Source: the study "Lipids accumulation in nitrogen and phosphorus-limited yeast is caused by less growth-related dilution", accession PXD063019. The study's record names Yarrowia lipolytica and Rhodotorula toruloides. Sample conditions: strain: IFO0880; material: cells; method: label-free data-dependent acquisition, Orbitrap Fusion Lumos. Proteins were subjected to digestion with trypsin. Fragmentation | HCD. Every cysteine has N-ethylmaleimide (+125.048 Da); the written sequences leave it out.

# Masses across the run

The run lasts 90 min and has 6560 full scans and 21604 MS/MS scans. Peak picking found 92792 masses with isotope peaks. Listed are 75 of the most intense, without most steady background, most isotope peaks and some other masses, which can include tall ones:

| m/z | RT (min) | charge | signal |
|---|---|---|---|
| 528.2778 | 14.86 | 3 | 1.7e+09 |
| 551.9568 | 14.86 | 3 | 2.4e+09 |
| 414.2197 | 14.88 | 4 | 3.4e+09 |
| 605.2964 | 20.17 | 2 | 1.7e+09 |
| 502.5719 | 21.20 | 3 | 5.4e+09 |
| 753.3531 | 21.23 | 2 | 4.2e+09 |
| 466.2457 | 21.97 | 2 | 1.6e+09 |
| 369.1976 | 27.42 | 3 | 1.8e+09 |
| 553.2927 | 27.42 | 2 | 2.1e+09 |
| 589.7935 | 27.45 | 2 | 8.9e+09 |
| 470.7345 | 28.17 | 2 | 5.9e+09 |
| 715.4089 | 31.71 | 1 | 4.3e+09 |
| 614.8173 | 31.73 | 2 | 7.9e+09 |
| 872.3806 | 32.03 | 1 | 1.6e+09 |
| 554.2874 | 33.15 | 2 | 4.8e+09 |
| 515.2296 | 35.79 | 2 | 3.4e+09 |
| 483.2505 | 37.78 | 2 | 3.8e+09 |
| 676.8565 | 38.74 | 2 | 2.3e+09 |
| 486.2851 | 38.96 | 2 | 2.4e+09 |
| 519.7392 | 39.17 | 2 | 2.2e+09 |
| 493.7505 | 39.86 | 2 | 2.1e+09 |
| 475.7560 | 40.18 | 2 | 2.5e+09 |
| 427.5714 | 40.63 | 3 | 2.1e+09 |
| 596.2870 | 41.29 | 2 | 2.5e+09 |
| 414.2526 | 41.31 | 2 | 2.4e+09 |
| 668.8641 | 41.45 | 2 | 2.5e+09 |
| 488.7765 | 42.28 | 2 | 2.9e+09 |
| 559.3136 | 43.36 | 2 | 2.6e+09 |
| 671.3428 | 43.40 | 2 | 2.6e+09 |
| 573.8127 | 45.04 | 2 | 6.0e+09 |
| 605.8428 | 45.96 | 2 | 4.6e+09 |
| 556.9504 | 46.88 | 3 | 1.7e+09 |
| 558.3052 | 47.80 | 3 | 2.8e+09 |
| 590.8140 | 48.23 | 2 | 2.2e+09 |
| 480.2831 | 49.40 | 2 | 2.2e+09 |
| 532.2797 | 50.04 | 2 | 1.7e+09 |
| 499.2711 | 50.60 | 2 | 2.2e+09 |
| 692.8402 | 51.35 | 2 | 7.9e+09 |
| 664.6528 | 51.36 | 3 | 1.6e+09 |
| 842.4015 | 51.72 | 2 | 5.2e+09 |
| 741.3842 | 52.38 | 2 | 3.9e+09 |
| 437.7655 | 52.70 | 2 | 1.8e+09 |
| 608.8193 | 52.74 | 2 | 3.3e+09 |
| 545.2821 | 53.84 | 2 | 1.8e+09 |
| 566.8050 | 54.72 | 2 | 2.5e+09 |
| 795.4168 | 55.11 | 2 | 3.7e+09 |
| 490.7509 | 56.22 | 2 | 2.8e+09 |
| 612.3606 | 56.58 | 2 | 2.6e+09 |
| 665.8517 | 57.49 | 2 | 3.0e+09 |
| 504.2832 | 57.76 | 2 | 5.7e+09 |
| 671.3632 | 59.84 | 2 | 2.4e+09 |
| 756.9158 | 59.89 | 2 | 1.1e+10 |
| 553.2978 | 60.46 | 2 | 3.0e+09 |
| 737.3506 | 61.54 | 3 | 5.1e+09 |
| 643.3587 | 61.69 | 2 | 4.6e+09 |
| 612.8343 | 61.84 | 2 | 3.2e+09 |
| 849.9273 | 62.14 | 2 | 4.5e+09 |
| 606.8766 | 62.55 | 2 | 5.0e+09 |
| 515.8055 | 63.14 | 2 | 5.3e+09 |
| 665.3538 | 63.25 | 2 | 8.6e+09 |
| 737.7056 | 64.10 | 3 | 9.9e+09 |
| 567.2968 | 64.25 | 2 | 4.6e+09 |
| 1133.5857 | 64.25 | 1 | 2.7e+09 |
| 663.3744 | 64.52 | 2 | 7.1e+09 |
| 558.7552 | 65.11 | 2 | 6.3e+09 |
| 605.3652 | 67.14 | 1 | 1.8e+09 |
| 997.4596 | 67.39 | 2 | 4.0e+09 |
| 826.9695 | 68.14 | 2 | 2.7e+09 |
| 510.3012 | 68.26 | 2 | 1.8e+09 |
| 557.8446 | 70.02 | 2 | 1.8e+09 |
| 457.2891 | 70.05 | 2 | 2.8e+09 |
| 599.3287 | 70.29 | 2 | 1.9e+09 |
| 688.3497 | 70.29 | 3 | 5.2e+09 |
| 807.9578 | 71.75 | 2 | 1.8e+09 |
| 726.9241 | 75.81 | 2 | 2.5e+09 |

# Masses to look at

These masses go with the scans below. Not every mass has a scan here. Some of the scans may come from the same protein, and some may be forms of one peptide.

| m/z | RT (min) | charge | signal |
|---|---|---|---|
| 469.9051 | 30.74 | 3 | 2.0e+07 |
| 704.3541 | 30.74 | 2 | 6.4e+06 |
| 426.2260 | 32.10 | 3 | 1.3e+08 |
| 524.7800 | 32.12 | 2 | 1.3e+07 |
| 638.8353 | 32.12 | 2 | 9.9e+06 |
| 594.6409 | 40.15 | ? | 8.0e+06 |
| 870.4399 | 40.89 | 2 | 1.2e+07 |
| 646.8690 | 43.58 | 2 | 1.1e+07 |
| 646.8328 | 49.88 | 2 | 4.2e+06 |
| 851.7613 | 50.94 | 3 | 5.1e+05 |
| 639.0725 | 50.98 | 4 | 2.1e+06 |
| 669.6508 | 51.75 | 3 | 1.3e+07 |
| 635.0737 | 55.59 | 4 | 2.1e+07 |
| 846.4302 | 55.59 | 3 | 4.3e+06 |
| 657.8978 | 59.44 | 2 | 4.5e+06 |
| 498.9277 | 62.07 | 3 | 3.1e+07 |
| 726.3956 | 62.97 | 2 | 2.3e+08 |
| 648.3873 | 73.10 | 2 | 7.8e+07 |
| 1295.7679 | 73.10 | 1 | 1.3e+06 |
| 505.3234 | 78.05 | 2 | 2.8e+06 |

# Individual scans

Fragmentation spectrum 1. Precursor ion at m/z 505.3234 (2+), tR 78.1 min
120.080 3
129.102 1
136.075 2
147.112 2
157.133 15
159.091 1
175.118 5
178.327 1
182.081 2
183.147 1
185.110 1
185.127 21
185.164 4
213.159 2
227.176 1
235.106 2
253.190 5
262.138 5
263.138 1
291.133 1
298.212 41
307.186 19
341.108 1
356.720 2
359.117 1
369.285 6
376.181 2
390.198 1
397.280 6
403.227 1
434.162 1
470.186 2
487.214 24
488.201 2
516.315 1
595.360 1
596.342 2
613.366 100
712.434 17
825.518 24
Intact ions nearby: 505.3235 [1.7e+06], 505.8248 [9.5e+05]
Assignments: 157.133 -> a2 | 175.118 -> y1 | 185.127 -> b2 | 185.164 -> internal-LV-CO | 213.159 -> internal-LV | 227.176 -> internal-LL | 298.212 -> b3 | 307.186 -> y5++ | 356.720 -> y6++ | 369.285 -> a4 | 397.280 -> b4 | 403.227 -> y3 | 516.315 -> y4 | 595.360 -> y5-H2O | 596.342 -> y5-NH3 | 613.366 -> y5 | 712.434 -> y6 | 825.518 -> y7
Leading candidate: ALLVPILDR [99%]
From: eIF-2-alpha kinase activator GCN1 (FGENESH: predicted gene_2.539, A0A0K3C738)

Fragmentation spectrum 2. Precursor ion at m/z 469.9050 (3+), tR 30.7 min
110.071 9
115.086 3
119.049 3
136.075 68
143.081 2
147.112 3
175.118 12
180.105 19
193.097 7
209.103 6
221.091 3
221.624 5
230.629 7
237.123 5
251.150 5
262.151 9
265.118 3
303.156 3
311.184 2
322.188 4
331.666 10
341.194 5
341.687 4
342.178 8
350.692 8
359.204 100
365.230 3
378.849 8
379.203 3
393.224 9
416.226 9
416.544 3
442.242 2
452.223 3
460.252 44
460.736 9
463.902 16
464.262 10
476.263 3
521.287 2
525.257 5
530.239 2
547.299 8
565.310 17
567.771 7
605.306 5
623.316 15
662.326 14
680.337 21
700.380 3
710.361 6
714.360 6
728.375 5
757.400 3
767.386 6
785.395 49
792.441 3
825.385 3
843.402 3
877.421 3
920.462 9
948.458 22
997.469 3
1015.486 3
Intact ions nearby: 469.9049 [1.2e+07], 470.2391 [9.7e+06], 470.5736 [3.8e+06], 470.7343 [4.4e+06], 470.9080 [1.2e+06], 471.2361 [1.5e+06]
Assignments: 110.071 -> imm. H | 115.086 -> a2 | 136.075 -> imm. Y | 143.081 -> b2 | 175.118 -> y1 | 180.105 -> y3++ | 193.097 -> internal-YG-CO | 209.103 -> internal-HA | 221.091 -> internal-YG | 221.624 -> y4-H2O++ | 230.629 -> y4++ | 237.123 -> internal-TY-CO | 251.150 -> internal-LH | 262.151 -> y2 | 265.118 -> internal-TY | 303.156 -> y5-H2O++ | 322.188 -> internal-ALH | 331.666 -> y6-H2O++ | 341.194 -> y3-H2O | 342.178 -> y3-NH3 | 359.204 -> y3 | 365.230 -> a4 | 393.224 -> b4 | 442.242 -> y4-H2O | 460.252 -> y4 | 463.902 -> parent-H2O+++ | 464.262 -> b5 | 525.257 -> b10++ | 547.299 -> b6-H2O | 565.310 -> b6 | 567.771 -> y10-H2O++ | 605.306 -> y5-H2O | 623.316 -> y5 | 662.326 -> y6-H2O | 680.337 -> y6 | 700.380 -> a7 | 710.361 -> b7-H2O | 728.375 -> b7 | 757.400 -> a8 | 767.386 -> b8-H2O | 785.395 -> b8 | 825.385 -> y7-H2O | 843.402 -> y7 | 920.462 -> a9 | 948.458 -> b9 | 997.469 -> y9-H2O | 1015.486 -> y9
Leading candidate: AALHATYGYTPSR [99%]
From: Protein HIR (FGENESH: predicted gene_6.533, A0A0K3CGS3)

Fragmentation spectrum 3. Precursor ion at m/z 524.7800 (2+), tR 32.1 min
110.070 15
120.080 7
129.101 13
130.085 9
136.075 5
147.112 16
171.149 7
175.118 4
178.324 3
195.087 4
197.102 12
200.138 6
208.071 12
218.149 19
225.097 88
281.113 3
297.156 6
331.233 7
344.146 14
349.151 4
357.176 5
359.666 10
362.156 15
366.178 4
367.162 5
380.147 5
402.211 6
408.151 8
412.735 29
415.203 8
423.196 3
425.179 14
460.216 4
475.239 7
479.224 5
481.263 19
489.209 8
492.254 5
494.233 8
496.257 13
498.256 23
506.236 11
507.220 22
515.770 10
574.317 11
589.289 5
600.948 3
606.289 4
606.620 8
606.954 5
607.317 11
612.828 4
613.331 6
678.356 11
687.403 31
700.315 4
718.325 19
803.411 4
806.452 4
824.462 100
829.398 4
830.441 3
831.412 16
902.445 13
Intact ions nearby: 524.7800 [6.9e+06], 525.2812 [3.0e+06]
Assignments: 110.070 -> imm. H | 129.101 -> y1-H2O | 130.085 -> y1-NH3 | 147.112 -> y1 | 197.102 -> a2 | 200.138 -> y2-H2O | 218.149 -> y2 | 225.097 -> b2 | 331.233 -> y3 | 344.146 -> b3-H2O | 357.176 -> internal-LNE | 359.666 -> b6++ | 362.156 -> b3 | 412.735 -> y7++ | 475.239 -> b4 | 481.263 -> y8++ | 494.233 -> internal-HLNE | 515.770 -> parent-H2O++ | 574.317 -> y5 | 589.289 -> b5 | 687.403 -> y6 | 700.315 -> b6-H2O | 718.325 -> b6 | 803.411 -> a7 | 806.452 -> y7-H2O | 824.462 -> y7 | 831.412 -> b7 | 902.445 -> b8
Leading candidate: SHHLNEIAK [99%]
From: Pyridoxal phosphate-dependent transferase (FGENESH: predicted gene_6.377, A0A0K3CCW5)

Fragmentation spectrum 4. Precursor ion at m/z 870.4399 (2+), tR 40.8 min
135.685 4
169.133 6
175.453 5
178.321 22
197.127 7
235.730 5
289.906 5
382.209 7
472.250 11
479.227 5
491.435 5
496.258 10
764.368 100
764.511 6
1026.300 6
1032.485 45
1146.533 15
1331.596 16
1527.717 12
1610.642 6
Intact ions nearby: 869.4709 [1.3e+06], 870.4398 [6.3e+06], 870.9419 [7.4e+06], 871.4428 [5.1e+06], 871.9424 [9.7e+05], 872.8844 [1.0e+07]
Assignments: 169.133 -> internal-VP-CO | 197.127 -> internal-VP | 382.209 -> internal-PVGQ | 472.250 -> y4 | 764.368 -> y15++ | 1032.485 -> y10 | 1146.533 -> y11 | 1331.596 -> y13 | 1527.717 -> y15
Leading candidate: IVPVGQNPSGSTMPAER [90%]
From: Pyridoxal phosphate-dependent transferase (FGENESH: predicted gene_6.377, A0A0K3CCW5)

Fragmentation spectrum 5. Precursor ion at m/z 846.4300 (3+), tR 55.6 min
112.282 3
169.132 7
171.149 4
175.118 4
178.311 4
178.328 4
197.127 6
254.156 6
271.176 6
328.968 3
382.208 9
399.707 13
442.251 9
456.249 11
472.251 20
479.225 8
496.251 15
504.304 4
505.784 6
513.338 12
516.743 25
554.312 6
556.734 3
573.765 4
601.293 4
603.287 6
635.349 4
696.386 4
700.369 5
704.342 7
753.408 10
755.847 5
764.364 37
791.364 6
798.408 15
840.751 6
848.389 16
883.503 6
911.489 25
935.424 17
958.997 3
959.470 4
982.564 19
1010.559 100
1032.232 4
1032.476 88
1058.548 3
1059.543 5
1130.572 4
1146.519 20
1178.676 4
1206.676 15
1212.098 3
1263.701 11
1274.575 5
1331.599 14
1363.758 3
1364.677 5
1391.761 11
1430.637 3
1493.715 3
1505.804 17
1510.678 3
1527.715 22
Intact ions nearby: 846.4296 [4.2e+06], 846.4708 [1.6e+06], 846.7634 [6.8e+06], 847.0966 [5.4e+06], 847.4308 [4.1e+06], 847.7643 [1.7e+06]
Against scan 4, the neutral mass is about 797.40 Da heavier. Recurring here: scan 4's y4, y10, y11, y13, y15 and y15++.
Assignments: 169.132 -> internal-VP-CO | 175.118 -> y1 | 197.127 -> internal-VP | 382.208 -> internal-PVGQ | 399.707 -> b6++ | 456.249 -> b7++ | 472.251 -> y4 | 496.251 -> internal-PVGQN | 504.304 -> b4 | 505.784 -> b8++ | 516.743 -> y10++ | 554.312 -> b9++ | 573.765 -> y11++ | 603.287 -> y5 | 635.349 -> b5 | 696.386 -> b12++ | 704.342 -> y6 | 753.408 -> b13++ | 755.847 -> y15-NH3++ | 764.364 -> y15++ | 791.364 -> y7 | 798.408 -> b6 | 840.751 -> parent-NH3+++ | 848.389 -> y8 | 911.489 -> b7 | 935.424 -> y9 | 958.997 -> b18-H2O++ | 982.564 -> a8 | 1010.559 -> b8 | 1032.476 -> y10 | 1146.519 -> y11 | 1206.676 -> b10 | 1263.701 -> b11 | 1274.575 -> y12 | 1331.599 -> y13 | 1363.758 -> a12 | 1391.761 -> b12 | 1505.804 -> b13 | 1510.678 -> y15-NH3 | 1527.715 -> y15
Leading candidate: RPHIMYIVPVGQNPSGSTMPAER [99%]
From: Pyridoxal phosphate-dependent transferase (FGENESH: predicted gene_6.377, A0A0K3CCW5)

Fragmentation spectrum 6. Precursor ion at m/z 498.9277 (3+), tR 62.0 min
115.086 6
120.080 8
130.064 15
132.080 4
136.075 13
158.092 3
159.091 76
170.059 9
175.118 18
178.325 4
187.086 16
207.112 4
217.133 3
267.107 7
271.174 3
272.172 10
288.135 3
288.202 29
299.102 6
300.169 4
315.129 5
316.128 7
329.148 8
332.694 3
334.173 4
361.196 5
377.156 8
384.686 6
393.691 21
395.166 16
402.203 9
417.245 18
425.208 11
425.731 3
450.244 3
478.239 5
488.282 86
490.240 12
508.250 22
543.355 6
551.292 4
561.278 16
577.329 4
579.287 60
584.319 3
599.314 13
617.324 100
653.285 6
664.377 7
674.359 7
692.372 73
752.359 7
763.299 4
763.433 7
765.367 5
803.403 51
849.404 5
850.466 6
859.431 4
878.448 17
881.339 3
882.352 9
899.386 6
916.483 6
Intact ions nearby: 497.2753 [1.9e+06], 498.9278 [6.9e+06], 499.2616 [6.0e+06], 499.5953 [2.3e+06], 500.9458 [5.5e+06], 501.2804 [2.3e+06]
Assignments: 158.092 -> y1-NH3 | 159.091 -> imm. W | 175.118 -> y1 | 267.107 -> b2 | 271.174 -> y2-NH3 | 288.135 -> internal-WE-CO | 288.202 -> y2 | 300.169 -> internal-LW | 316.128 -> internal-WE | 377.156 -> b3-H2O | 393.691 -> y6-NH3++ | 395.166 -> b3 | 402.203 -> y6++ | 417.245 -> y3 | 450.244 -> internal-HQIA | 488.282 -> y4 | 490.240 -> b4-H2O | 508.250 -> b4 | 551.292 -> a5 | 561.278 -> b5-H2O | 579.287 -> b5 | 599.314 -> y5-H2O | 617.324 -> y5 | 664.377 -> a6 | 674.359 -> b6-H2O | 692.372 -> b6 | 803.403 -> y6 | 878.448 -> b7 | 916.483 -> y7
Leading candidate: EHQIALWEAELR [99%]
From: eIF-2-alpha kinase activator GCN1 (FGENESH: predicted gene_2.539, A0A0K3C738)

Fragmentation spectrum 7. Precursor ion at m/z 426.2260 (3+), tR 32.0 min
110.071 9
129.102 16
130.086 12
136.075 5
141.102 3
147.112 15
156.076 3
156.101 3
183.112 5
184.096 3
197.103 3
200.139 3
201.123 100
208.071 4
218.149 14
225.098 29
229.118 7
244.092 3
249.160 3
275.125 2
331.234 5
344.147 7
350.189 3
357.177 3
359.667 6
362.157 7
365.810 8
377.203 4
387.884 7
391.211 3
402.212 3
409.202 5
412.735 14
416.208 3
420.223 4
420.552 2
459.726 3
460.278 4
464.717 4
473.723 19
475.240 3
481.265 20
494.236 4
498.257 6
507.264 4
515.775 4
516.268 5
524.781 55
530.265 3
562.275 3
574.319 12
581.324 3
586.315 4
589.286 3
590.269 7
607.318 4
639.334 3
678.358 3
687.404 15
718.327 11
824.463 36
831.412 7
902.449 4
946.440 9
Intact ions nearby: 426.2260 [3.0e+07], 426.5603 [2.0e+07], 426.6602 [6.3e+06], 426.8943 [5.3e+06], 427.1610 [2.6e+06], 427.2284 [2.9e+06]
Against scan 3, this peptide measures about 228.11 Da heavier. The two peak together, so the shorter may have broken off the longer in the ion source. Recurring here: scan 3's y1, y2, y3, y5, y6, y7, y7++ and y8++. Moved by the same mass, divided by the ion's charge: scan 3's b3 to 590.269 (b5 here), b6 to 946.440 (b8 here), b6++ to 473.723 (b8++ here).
Assignments: 110.071 -> imm. H | 129.102 -> y1-H2O | 130.086 -> y1-NH3 | 147.112 -> y1 | 197.103 -> internal-SH-CO | 200.139 -> y2-H2O | 201.123 -> a2 | 218.149 -> y2 | 225.098 -> internal-SH | 229.118 -> b2 | 244.092 -> internal-NE | 275.125 -> internal-HH | 331.234 -> y3 | 344.147 -> internal-SHH-H2O | 350.189 -> y9+++ | 357.177 -> internal-LNE | 362.157 -> internal-SHH | 387.884 -> y10+++ | 409.202 -> b7++ | 412.735 -> y7++ | 420.223 -> parent-H2O+++ | 420.552 -> parent-NH3+++ | 460.278 -> y4 | 464.717 -> b8-H2O++ | 473.723 -> b8++ | 475.240 -> internal-LSHH | 481.265 -> y8++ | 494.236 -> internal-HLNE | 515.775 -> y9-H2O++ | 516.268 -> y9-NH3++ | 524.781 -> y9++ | 530.265 -> b9++ | 562.275 -> a5 | 574.319 -> y5 | 581.324 -> y10++ | 590.269 -> b5 | 687.404 -> y6 | 824.463 -> y7 | 946.440 -> b8
Leading candidate: DLSHHLNEIAK [99%]
From: Pyridoxal phosphate-dependent transferase (FGENESH: predicted gene_6.377, A0A0K3CCW5)

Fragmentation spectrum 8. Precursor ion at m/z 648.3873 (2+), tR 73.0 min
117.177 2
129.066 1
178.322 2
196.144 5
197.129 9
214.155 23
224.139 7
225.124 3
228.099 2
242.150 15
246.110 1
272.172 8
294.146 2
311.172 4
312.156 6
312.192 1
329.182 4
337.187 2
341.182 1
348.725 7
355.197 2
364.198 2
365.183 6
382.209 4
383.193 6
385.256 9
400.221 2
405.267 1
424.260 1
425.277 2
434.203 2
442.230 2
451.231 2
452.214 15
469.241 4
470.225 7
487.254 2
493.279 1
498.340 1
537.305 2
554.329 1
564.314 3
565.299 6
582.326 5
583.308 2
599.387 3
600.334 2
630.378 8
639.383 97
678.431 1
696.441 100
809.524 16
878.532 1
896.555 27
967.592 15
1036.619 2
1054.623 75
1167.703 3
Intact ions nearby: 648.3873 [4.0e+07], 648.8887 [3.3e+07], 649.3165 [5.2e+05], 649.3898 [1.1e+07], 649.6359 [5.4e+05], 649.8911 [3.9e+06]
Assignments: 214.155 -> a2 | 224.139 -> b2-H2O | 225.124 -> b2-NH3 | 228.099 -> internal-SAS-H2O | 242.150 -> b2 | 246.110 -> internal-SAS | 272.172 -> y2 | 311.172 -> b3-H2O | 312.156 -> b3-NH3 | 312.192 -> internal-LPT | 329.182 -> b3 | 348.725 -> y6++ | 382.209 -> b4-H2O | 383.193 -> b4-NH3 | 385.256 -> y3 | 400.221 -> b4 | 405.267 -> y7++ | 425.277 -> internal-LPTI | 469.241 -> b5-H2O | 470.225 -> b5-NH3 | 487.254 -> b5 | 498.340 -> y4 | 582.326 -> b6-H2O | 583.308 -> b6-NH3 | 599.387 -> y5 | 600.334 -> b6 | 639.383 -> parent-H2O++ | 678.431 -> y6-H2O | 696.441 -> y6 | 809.524 -> y7 | 896.555 -> y8 | 967.592 -> y9 | 1036.619 -> y10-H2O | 1054.623 -> y10 | 1167.703 -> y11
Leading candidate: QLSASLPTILPR [99%]
From: eIF-2-alpha kinase activator GCN1 (FGENESH: predicted gene_2.539, A0A0K3C738)

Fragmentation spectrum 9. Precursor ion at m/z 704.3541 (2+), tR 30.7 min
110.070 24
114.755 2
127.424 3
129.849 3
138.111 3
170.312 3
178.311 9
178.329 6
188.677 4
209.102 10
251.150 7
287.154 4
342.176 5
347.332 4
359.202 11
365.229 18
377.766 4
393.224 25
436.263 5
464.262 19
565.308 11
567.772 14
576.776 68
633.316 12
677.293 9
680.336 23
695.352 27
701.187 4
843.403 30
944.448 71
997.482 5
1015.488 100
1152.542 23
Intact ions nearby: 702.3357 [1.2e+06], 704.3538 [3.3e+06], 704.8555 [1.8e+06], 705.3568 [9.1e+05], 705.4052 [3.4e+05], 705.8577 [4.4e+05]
Same neutral mass as scan 2, in a different charge state and at about the same time. Recurring here: that scan's b4, b5, b6, y3, y6, y7 and y9.
Assignments: 110.070 -> imm. H | 209.102 -> internal-HA | 251.150 -> internal-LH | 342.176 -> y3-NH3 | 359.202 -> y3 | 365.229 -> a4 | 393.224 -> b4 | 436.263 -> a5 | 464.262 -> b5 | 565.308 -> b6 | 567.772 -> y10-H2O++ | 576.776 -> y10++ | 633.316 -> y11++ | 680.336 -> y6 | 695.352 -> parent-H2O++ | 843.403 -> y7 | 944.448 -> y8 | 997.482 -> y9-H2O | 1015.488 -> y9 | 1152.542 -> y10
Leading candidate: AALHATYGYTPSR [99%]
From: Protein HIR (FGENESH: predicted gene_6.533, A0A0K3CGS3)

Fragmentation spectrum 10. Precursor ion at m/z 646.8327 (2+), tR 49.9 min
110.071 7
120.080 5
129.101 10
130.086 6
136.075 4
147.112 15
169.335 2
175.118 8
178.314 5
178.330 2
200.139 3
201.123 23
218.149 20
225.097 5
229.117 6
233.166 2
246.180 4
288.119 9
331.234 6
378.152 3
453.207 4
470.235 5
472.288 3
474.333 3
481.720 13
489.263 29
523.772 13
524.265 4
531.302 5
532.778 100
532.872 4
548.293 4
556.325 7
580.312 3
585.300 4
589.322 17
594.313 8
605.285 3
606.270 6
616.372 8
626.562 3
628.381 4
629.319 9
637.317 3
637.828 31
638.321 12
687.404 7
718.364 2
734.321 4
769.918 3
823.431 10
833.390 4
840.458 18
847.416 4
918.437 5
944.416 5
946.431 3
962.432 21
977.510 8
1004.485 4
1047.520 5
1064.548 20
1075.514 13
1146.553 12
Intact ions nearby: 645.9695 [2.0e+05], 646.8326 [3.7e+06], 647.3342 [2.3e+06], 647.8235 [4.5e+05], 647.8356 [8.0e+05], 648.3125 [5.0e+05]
Against scan 7, this peptide measures about 15.99 Da heavier. Recurring here: scan 7's b2, y1, y2, y3 and y6. Moved by the same mass, divided by the ion's charge: that scan's b5 to 606.270, b8 to 962.432, b8++ to 481.720, y7 to 840.458, y8++ to 489.263.
Assignments: 110.071 -> imm. H | 129.101 -> y1-H2O | 130.086 -> y1-NH3 | 147.112 -> y1 | 200.139 -> y2-H2O | 201.123 -> a2 | 218.149 -> y2 | 225.097 -> internal-SH | 229.117 -> b2 | 331.234 -> y3 | 378.152 -> internal-SHH(ox) | 453.207 -> b4 | 481.720 -> b8++ | 489.263 -> y8++ | 523.772 -> y9-H2O++ | 524.265 -> y9-NH3++ | 532.778 -> y9++ | 580.312 -> y10-H2O++ | 589.322 -> y10++ | 606.270 -> b5 | 637.828 -> parent-H2O++ | 638.321 -> parent-NH3++ | 687.404 -> y6 | 823.431 -> y7-NH3 | 833.390 -> b7 | 840.458 -> y7 | 944.416 -> b8-H2O | 962.432 -> b8 | 977.510 -> y8 | 1047.520 -> y9-NH3 | 1064.548 -> y9 | 1075.514 -> b9 | 1146.553 -> b10
Leading candidate: DLSHH(ox)LNEIAK [90%]
From: Pyridoxal phosphate-dependent transferase (FGENESH: predicted gene_6.377, A0A0K3CCW5)

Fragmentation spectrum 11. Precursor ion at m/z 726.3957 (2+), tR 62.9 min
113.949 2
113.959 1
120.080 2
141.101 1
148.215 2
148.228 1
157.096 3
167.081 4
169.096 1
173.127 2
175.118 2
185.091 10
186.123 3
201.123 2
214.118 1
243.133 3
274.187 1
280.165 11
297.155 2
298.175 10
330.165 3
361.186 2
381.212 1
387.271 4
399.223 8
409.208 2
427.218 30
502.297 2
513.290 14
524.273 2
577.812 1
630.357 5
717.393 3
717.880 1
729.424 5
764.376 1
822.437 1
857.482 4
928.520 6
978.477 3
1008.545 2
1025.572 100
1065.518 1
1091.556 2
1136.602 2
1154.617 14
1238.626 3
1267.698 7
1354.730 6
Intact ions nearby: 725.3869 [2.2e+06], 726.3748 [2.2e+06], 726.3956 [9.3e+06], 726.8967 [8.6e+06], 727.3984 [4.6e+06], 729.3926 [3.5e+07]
Assignments: 141.101 -> internal-PA-CO | 157.096 -> a2 | 167.081 -> b2-H2O | 169.096 -> internal-PA | 173.127 -> internal-SL-CO | 175.118 -> y1 | 185.091 -> b2 | 201.123 -> internal-SL | 243.133 -> internal-LE | 274.187 -> y2 | 280.165 -> b3-H2O | 297.155 -> internal-PAQ | 298.175 -> b3 | 330.165 -> internal-SLE | 387.271 -> y3 | 399.223 -> a4 | 409.208 -> b4-H2O | 427.218 -> b4 | 502.297 -> y4 | 513.290 -> y9++ | 524.273 -> b5 | 577.812 -> y10++ | 630.357 -> y5 | 717.393 -> parent-H2O++ | 717.880 -> parent-NH3++ | 729.424 -> y6 | 822.437 -> b8 | 857.482 -> y7 | 928.520 -> y8 | 1008.545 -> y9-NH3 | 1025.572 -> y9 | 1065.518 -> b10 | 1136.602 -> y10-H2O | 1154.617 -> y10 | 1267.698 -> y11 | 1354.730 -> y12
Leading candidate: PSLEPAQVQDLVR [99%]
From: eIF-2-alpha kinase activator GCN1 (FGENESH: predicted gene_2.539, A0A0K3C738)

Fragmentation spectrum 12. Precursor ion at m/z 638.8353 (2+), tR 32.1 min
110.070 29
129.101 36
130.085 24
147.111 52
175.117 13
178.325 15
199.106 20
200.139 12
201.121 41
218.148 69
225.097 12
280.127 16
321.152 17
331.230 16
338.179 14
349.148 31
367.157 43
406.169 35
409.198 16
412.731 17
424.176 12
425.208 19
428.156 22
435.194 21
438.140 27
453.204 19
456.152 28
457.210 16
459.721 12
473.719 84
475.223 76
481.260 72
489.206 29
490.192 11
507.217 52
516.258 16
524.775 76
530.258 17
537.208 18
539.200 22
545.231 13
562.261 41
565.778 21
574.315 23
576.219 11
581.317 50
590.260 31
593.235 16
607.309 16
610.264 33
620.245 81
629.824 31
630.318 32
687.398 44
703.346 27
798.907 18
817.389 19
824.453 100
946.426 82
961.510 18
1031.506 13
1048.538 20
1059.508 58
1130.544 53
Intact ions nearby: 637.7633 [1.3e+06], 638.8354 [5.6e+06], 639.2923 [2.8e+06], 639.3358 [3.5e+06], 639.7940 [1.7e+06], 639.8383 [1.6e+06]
The same neutral mass as scan 7, at another charge and at about the same time. Recurring here: that scan's y3, y5, y6, y7, y7++, y8++, y9++ and y10++.
Assignments: 110.070 -> imm. H | 129.101 -> y1-H2O | 130.085 -> y1-NH3 | 147.111 -> y1 | 200.139 -> y2-H2O | 201.121 -> a2 | 218.148 -> y2 | 225.097 -> internal-SH | 331.230 -> y3 | 338.179 -> internal-LSH | 409.198 -> b7++ | 412.731 -> y7++ | 425.208 -> a4 | 435.194 -> b4-H2O | 453.204 -> b4 | 473.719 -> b8++ | 481.260 -> y8++ | 516.258 -> y9-NH3++ | 524.775 -> y9++ | 530.258 -> b9++ | 565.778 -> b10++ | 574.315 -> y5 | 581.317 -> y10++ | 590.260 -> b5 | 629.824 -> parent-H2O++ | 630.318 -> parent-NH3++ | 687.398 -> y6 | 703.346 -> b6 | 817.389 -> b7 | 824.453 -> y7 | 946.426 -> b8 | 961.510 -> y8 | 1031.506 -> y9-NH3 | 1048.538 -> y9 | 1059.508 -> b9 | 1130.544 -> b10
Leading candidate: DLSHHLNEIAK [99%]
From: Pyridoxal phosphate-dependent transferase (FGENESH: predicted gene_6.377, A0A0K3CCW5)

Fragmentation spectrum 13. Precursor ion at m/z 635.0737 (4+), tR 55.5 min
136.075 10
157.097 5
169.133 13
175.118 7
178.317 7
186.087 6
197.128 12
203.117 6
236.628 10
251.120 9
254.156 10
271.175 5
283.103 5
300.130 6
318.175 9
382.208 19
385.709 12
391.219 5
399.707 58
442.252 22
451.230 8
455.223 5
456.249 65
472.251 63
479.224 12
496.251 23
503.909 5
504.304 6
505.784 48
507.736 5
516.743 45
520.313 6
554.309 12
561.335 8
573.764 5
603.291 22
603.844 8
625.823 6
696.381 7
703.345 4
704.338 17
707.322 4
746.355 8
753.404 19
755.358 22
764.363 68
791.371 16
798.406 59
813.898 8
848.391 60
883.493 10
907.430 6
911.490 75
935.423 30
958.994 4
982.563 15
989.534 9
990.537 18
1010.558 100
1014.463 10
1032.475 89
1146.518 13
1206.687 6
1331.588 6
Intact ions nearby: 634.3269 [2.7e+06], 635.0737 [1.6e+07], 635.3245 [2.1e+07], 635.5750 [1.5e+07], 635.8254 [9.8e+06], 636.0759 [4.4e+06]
The same neutral mass as scan 5, at another charge and at about the same time. Shared peaks include scan 5's y8, y9, y10, y10++, y11, y11++, y13 and y15++.
Assignments: 136.075 -> imm. Y | 157.097 -> internal-VG | 169.133 -> internal-VP-CO | 175.118 -> y1 | 186.087 -> internal-GQ | 197.128 -> internal-VP | 236.628 -> y4++ | 300.130 -> internal-GQN | 318.175 -> b5++ | 382.208 -> internal-PVGQ | 391.219 -> b3 | 399.707 -> b6++ | 455.223 -> y4-NH3 | 456.249 -> b7++ | 472.251 -> y4 | 496.251 -> internal-PVGQN | 504.304 -> b4 | 505.784 -> b8++ | 507.736 -> y10-H2O++ | 516.743 -> y10++ | 554.309 -> b9++ | 573.764 -> y11++ | 603.291 -> y5 | 603.844 -> b10++ | 696.381 -> b12++ | 704.338 -> y6 | 707.322 -> y14-NH3++ | 753.404 -> b13++ | 755.358 -> y15-H2O++ | 764.363 -> y15++ | 791.371 -> y7 | 798.406 -> b6 | 813.898 -> y16++ | 848.391 -> y8 | 883.493 -> a7 | 911.490 -> b7 | 935.423 -> y9 | 958.994 -> b18-H2O++ | 982.563 -> a8 | 1010.558 -> b8 | 1014.463 -> y10-H2O | 1032.475 -> y10 | 1146.518 -> y11 | 1206.687 -> b10 | 1331.588 -> y13
Leading candidate: RPHIMYIVPVGQNPSGSTMPAER [99%]
From: Pyridoxal phosphate-dependent transferase (FGENESH: predicted gene_6.377, A0A0K3CCW5)

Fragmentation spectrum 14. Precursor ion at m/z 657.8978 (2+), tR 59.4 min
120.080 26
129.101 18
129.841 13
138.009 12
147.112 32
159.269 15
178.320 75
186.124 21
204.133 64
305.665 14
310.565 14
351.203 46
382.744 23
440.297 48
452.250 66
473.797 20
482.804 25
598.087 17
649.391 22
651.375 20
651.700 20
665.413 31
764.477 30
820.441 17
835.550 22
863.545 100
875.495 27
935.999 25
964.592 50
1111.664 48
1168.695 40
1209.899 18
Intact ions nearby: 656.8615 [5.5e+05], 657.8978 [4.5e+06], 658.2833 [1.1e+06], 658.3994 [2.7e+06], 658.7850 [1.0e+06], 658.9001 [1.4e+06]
Assignments: 120.080 -> imm. F | 129.101 -> y1-H2O | 147.112 -> y1 | 186.124 -> y2-H2O | 204.133 -> y2 | 351.203 -> y3 | 382.744 -> b7++ | 440.297 -> b4 | 452.250 -> y4 | 473.797 -> b9-H2O++ | 482.804 -> b9++ | 649.391 -> parent-NH3++ | 665.413 -> b6 | 764.477 -> b7 | 835.550 -> a8 | 863.545 -> b8 | 875.495 -> y8 | 964.592 -> b9 | 1111.664 -> b10 | 1168.695 -> b11
Leading candidate: RLAVPQVVTFGK [99%]
From: Protein HIR (FGENESH: predicted gene_6.533, A0A0K3CGS3)

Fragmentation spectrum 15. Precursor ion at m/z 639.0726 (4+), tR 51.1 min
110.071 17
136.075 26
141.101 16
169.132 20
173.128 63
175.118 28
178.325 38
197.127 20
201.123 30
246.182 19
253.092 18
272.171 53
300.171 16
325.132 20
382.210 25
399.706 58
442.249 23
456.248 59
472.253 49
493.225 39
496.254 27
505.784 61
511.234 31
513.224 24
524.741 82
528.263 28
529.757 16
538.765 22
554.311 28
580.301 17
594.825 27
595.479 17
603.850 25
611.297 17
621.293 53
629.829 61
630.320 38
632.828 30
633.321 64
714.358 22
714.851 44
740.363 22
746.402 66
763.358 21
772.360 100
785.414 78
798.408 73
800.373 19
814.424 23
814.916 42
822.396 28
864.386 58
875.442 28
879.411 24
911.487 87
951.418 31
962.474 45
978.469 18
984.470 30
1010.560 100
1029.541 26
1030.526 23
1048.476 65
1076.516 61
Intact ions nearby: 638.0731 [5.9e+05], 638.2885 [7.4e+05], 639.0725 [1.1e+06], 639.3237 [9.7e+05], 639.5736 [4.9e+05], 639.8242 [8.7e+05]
Relative to scan 5, the neutral mass is about 15.99 Da heavier. Shared peaks include that scan's b6++, b7, b7++, b8, b8++, b9++, y1 and y4. Shifted by that mass, divided by the ion's charge: scan 5's y8 to 864.386, y9 to 951.418, y10 to 1048.476, y10++ to 524.741, y15++ to 772.360.
Assignments: 110.071 -> imm. H | 136.075 -> imm. Y | 175.118 -> y1 | 382.210 -> internal-PVGQ | 399.706 -> b6++ | 456.248 -> b7++ | 472.253 -> y4 | 496.254 -> internal-PVGQN | 505.784 -> b8++ | 524.741 -> y10++ | 554.311 -> b9++ | 603.850 -> b10++ | 740.363 -> y15-CH4SO++ | 763.358 -> y15-H2O++ | 772.360 -> y15++ | 798.408 -> b6 | 864.386 -> y8 | 911.487 -> b7 | 951.418 -> y9 | 984.470 -> y10-CH4SO | 1010.560 -> b8 | 1048.476 -> y10
Leading candidate: RPHIMYIVPVGQNPSGSTM(ox)PAER [90%]
From: Pyridoxal phosphate-dependent transferase (FGENESH: predicted gene_6.377, A0A0K3CCW5)

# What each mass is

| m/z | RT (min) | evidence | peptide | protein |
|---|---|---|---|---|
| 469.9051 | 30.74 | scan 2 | AALHATYGYTPSR | Protein HIR (A0A0K3CGS3) |
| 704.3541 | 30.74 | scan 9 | AALHATYGYTPSR | Protein HIR (A0A0K3CGS3) |
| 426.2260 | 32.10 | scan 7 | DLSHHLNEIAK | Pyridoxal phosphate-dependent transferase (A0A0K3CCW5) |
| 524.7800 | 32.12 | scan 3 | SHHLNEIAK | Pyridoxal phosphate-dependent transferase (A0A0K3CCW5) |
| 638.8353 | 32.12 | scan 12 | DLSHHLNEIAK | Pyridoxal phosphate-dependent transferase (A0A0K3CCW5) |
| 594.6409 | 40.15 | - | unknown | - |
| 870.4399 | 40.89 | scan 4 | IVPVGQNPSGSTMPAER | Pyridoxal phosphate-dependent transferase (A0A0K3CCW5) |
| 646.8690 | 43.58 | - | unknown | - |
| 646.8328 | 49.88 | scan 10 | DLSHH(ox)LNEIAK | Pyridoxal phosphate-dependent transferase (A0A0K3CCW5) |
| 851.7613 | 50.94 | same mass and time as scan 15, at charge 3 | RPHIMYIVPVGQNPSGSTM(ox)PAER | Pyridoxal phosphate-dependent transferase (A0A0K3CCW5) |
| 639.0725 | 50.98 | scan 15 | RPHIMYIVPVGQNPSGSTM(ox)PAER | Pyridoxal phosphate-dependent transferase (A0A0K3CCW5) |
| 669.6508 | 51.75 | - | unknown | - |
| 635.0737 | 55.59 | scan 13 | RPHIMYIVPVGQNPSGSTMPAER | Pyridoxal phosphate-dependent transferase (A0A0K3CCW5) |
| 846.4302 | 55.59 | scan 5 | RPHIMYIVPVGQNPSGSTMPAER | Pyridoxal phosphate-dependent transferase (A0A0K3CCW5) |
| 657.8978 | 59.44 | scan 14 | RLAVPQVVTFGK | Protein HIR (A0A0K3CGS3) |
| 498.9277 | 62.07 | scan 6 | EHQIALWEAELR | eIF-2-alpha kinase activator GCN1 (A0A0K3C738) |
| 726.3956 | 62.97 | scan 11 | PSLEPAQVQDLVR | eIF-2-alpha kinase activator GCN1 (A0A0K3C738) |
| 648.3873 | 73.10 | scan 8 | QLSASLPTILPR | eIF-2-alpha kinase activator GCN1 (A0A0K3C738) |
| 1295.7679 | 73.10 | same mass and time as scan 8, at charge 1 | QLSASLPTILPR | eIF-2-alpha kinase activator GCN1 (A0A0K3C738) |
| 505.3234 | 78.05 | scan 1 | ALLVPILDR | eIF-2-alpha kinase activator GCN1 (A0A0K3C738) |

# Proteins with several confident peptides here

- Scans 1, 6, 8 and 11: 4 peptides of eIF-2-alpha kinase activator GCN1 (FGENESH: predicted gene_2.539, A0A0K3C738). These scans cover residues 43-55, 840-851, 1541-1552 and 1624-1632 of its 2569 residues.
- Scans 2, 9 and 14: 2 peptides of Protein HIR (FGENESH: predicted gene_6.533, A0A0K3CGS3). These scans cover residues 370-382 and 594-605 of its 1004 residues.
- Scans 3, 4, 5, 7, 10, 12, 13 and 15: 4 peptides of Pyridoxal phosphate-dependent transferase (FGENESH: predicted gene_6.377, A0A0K3CCW5). These scans cover residues 11-21 and 208-230 of its 528 residues.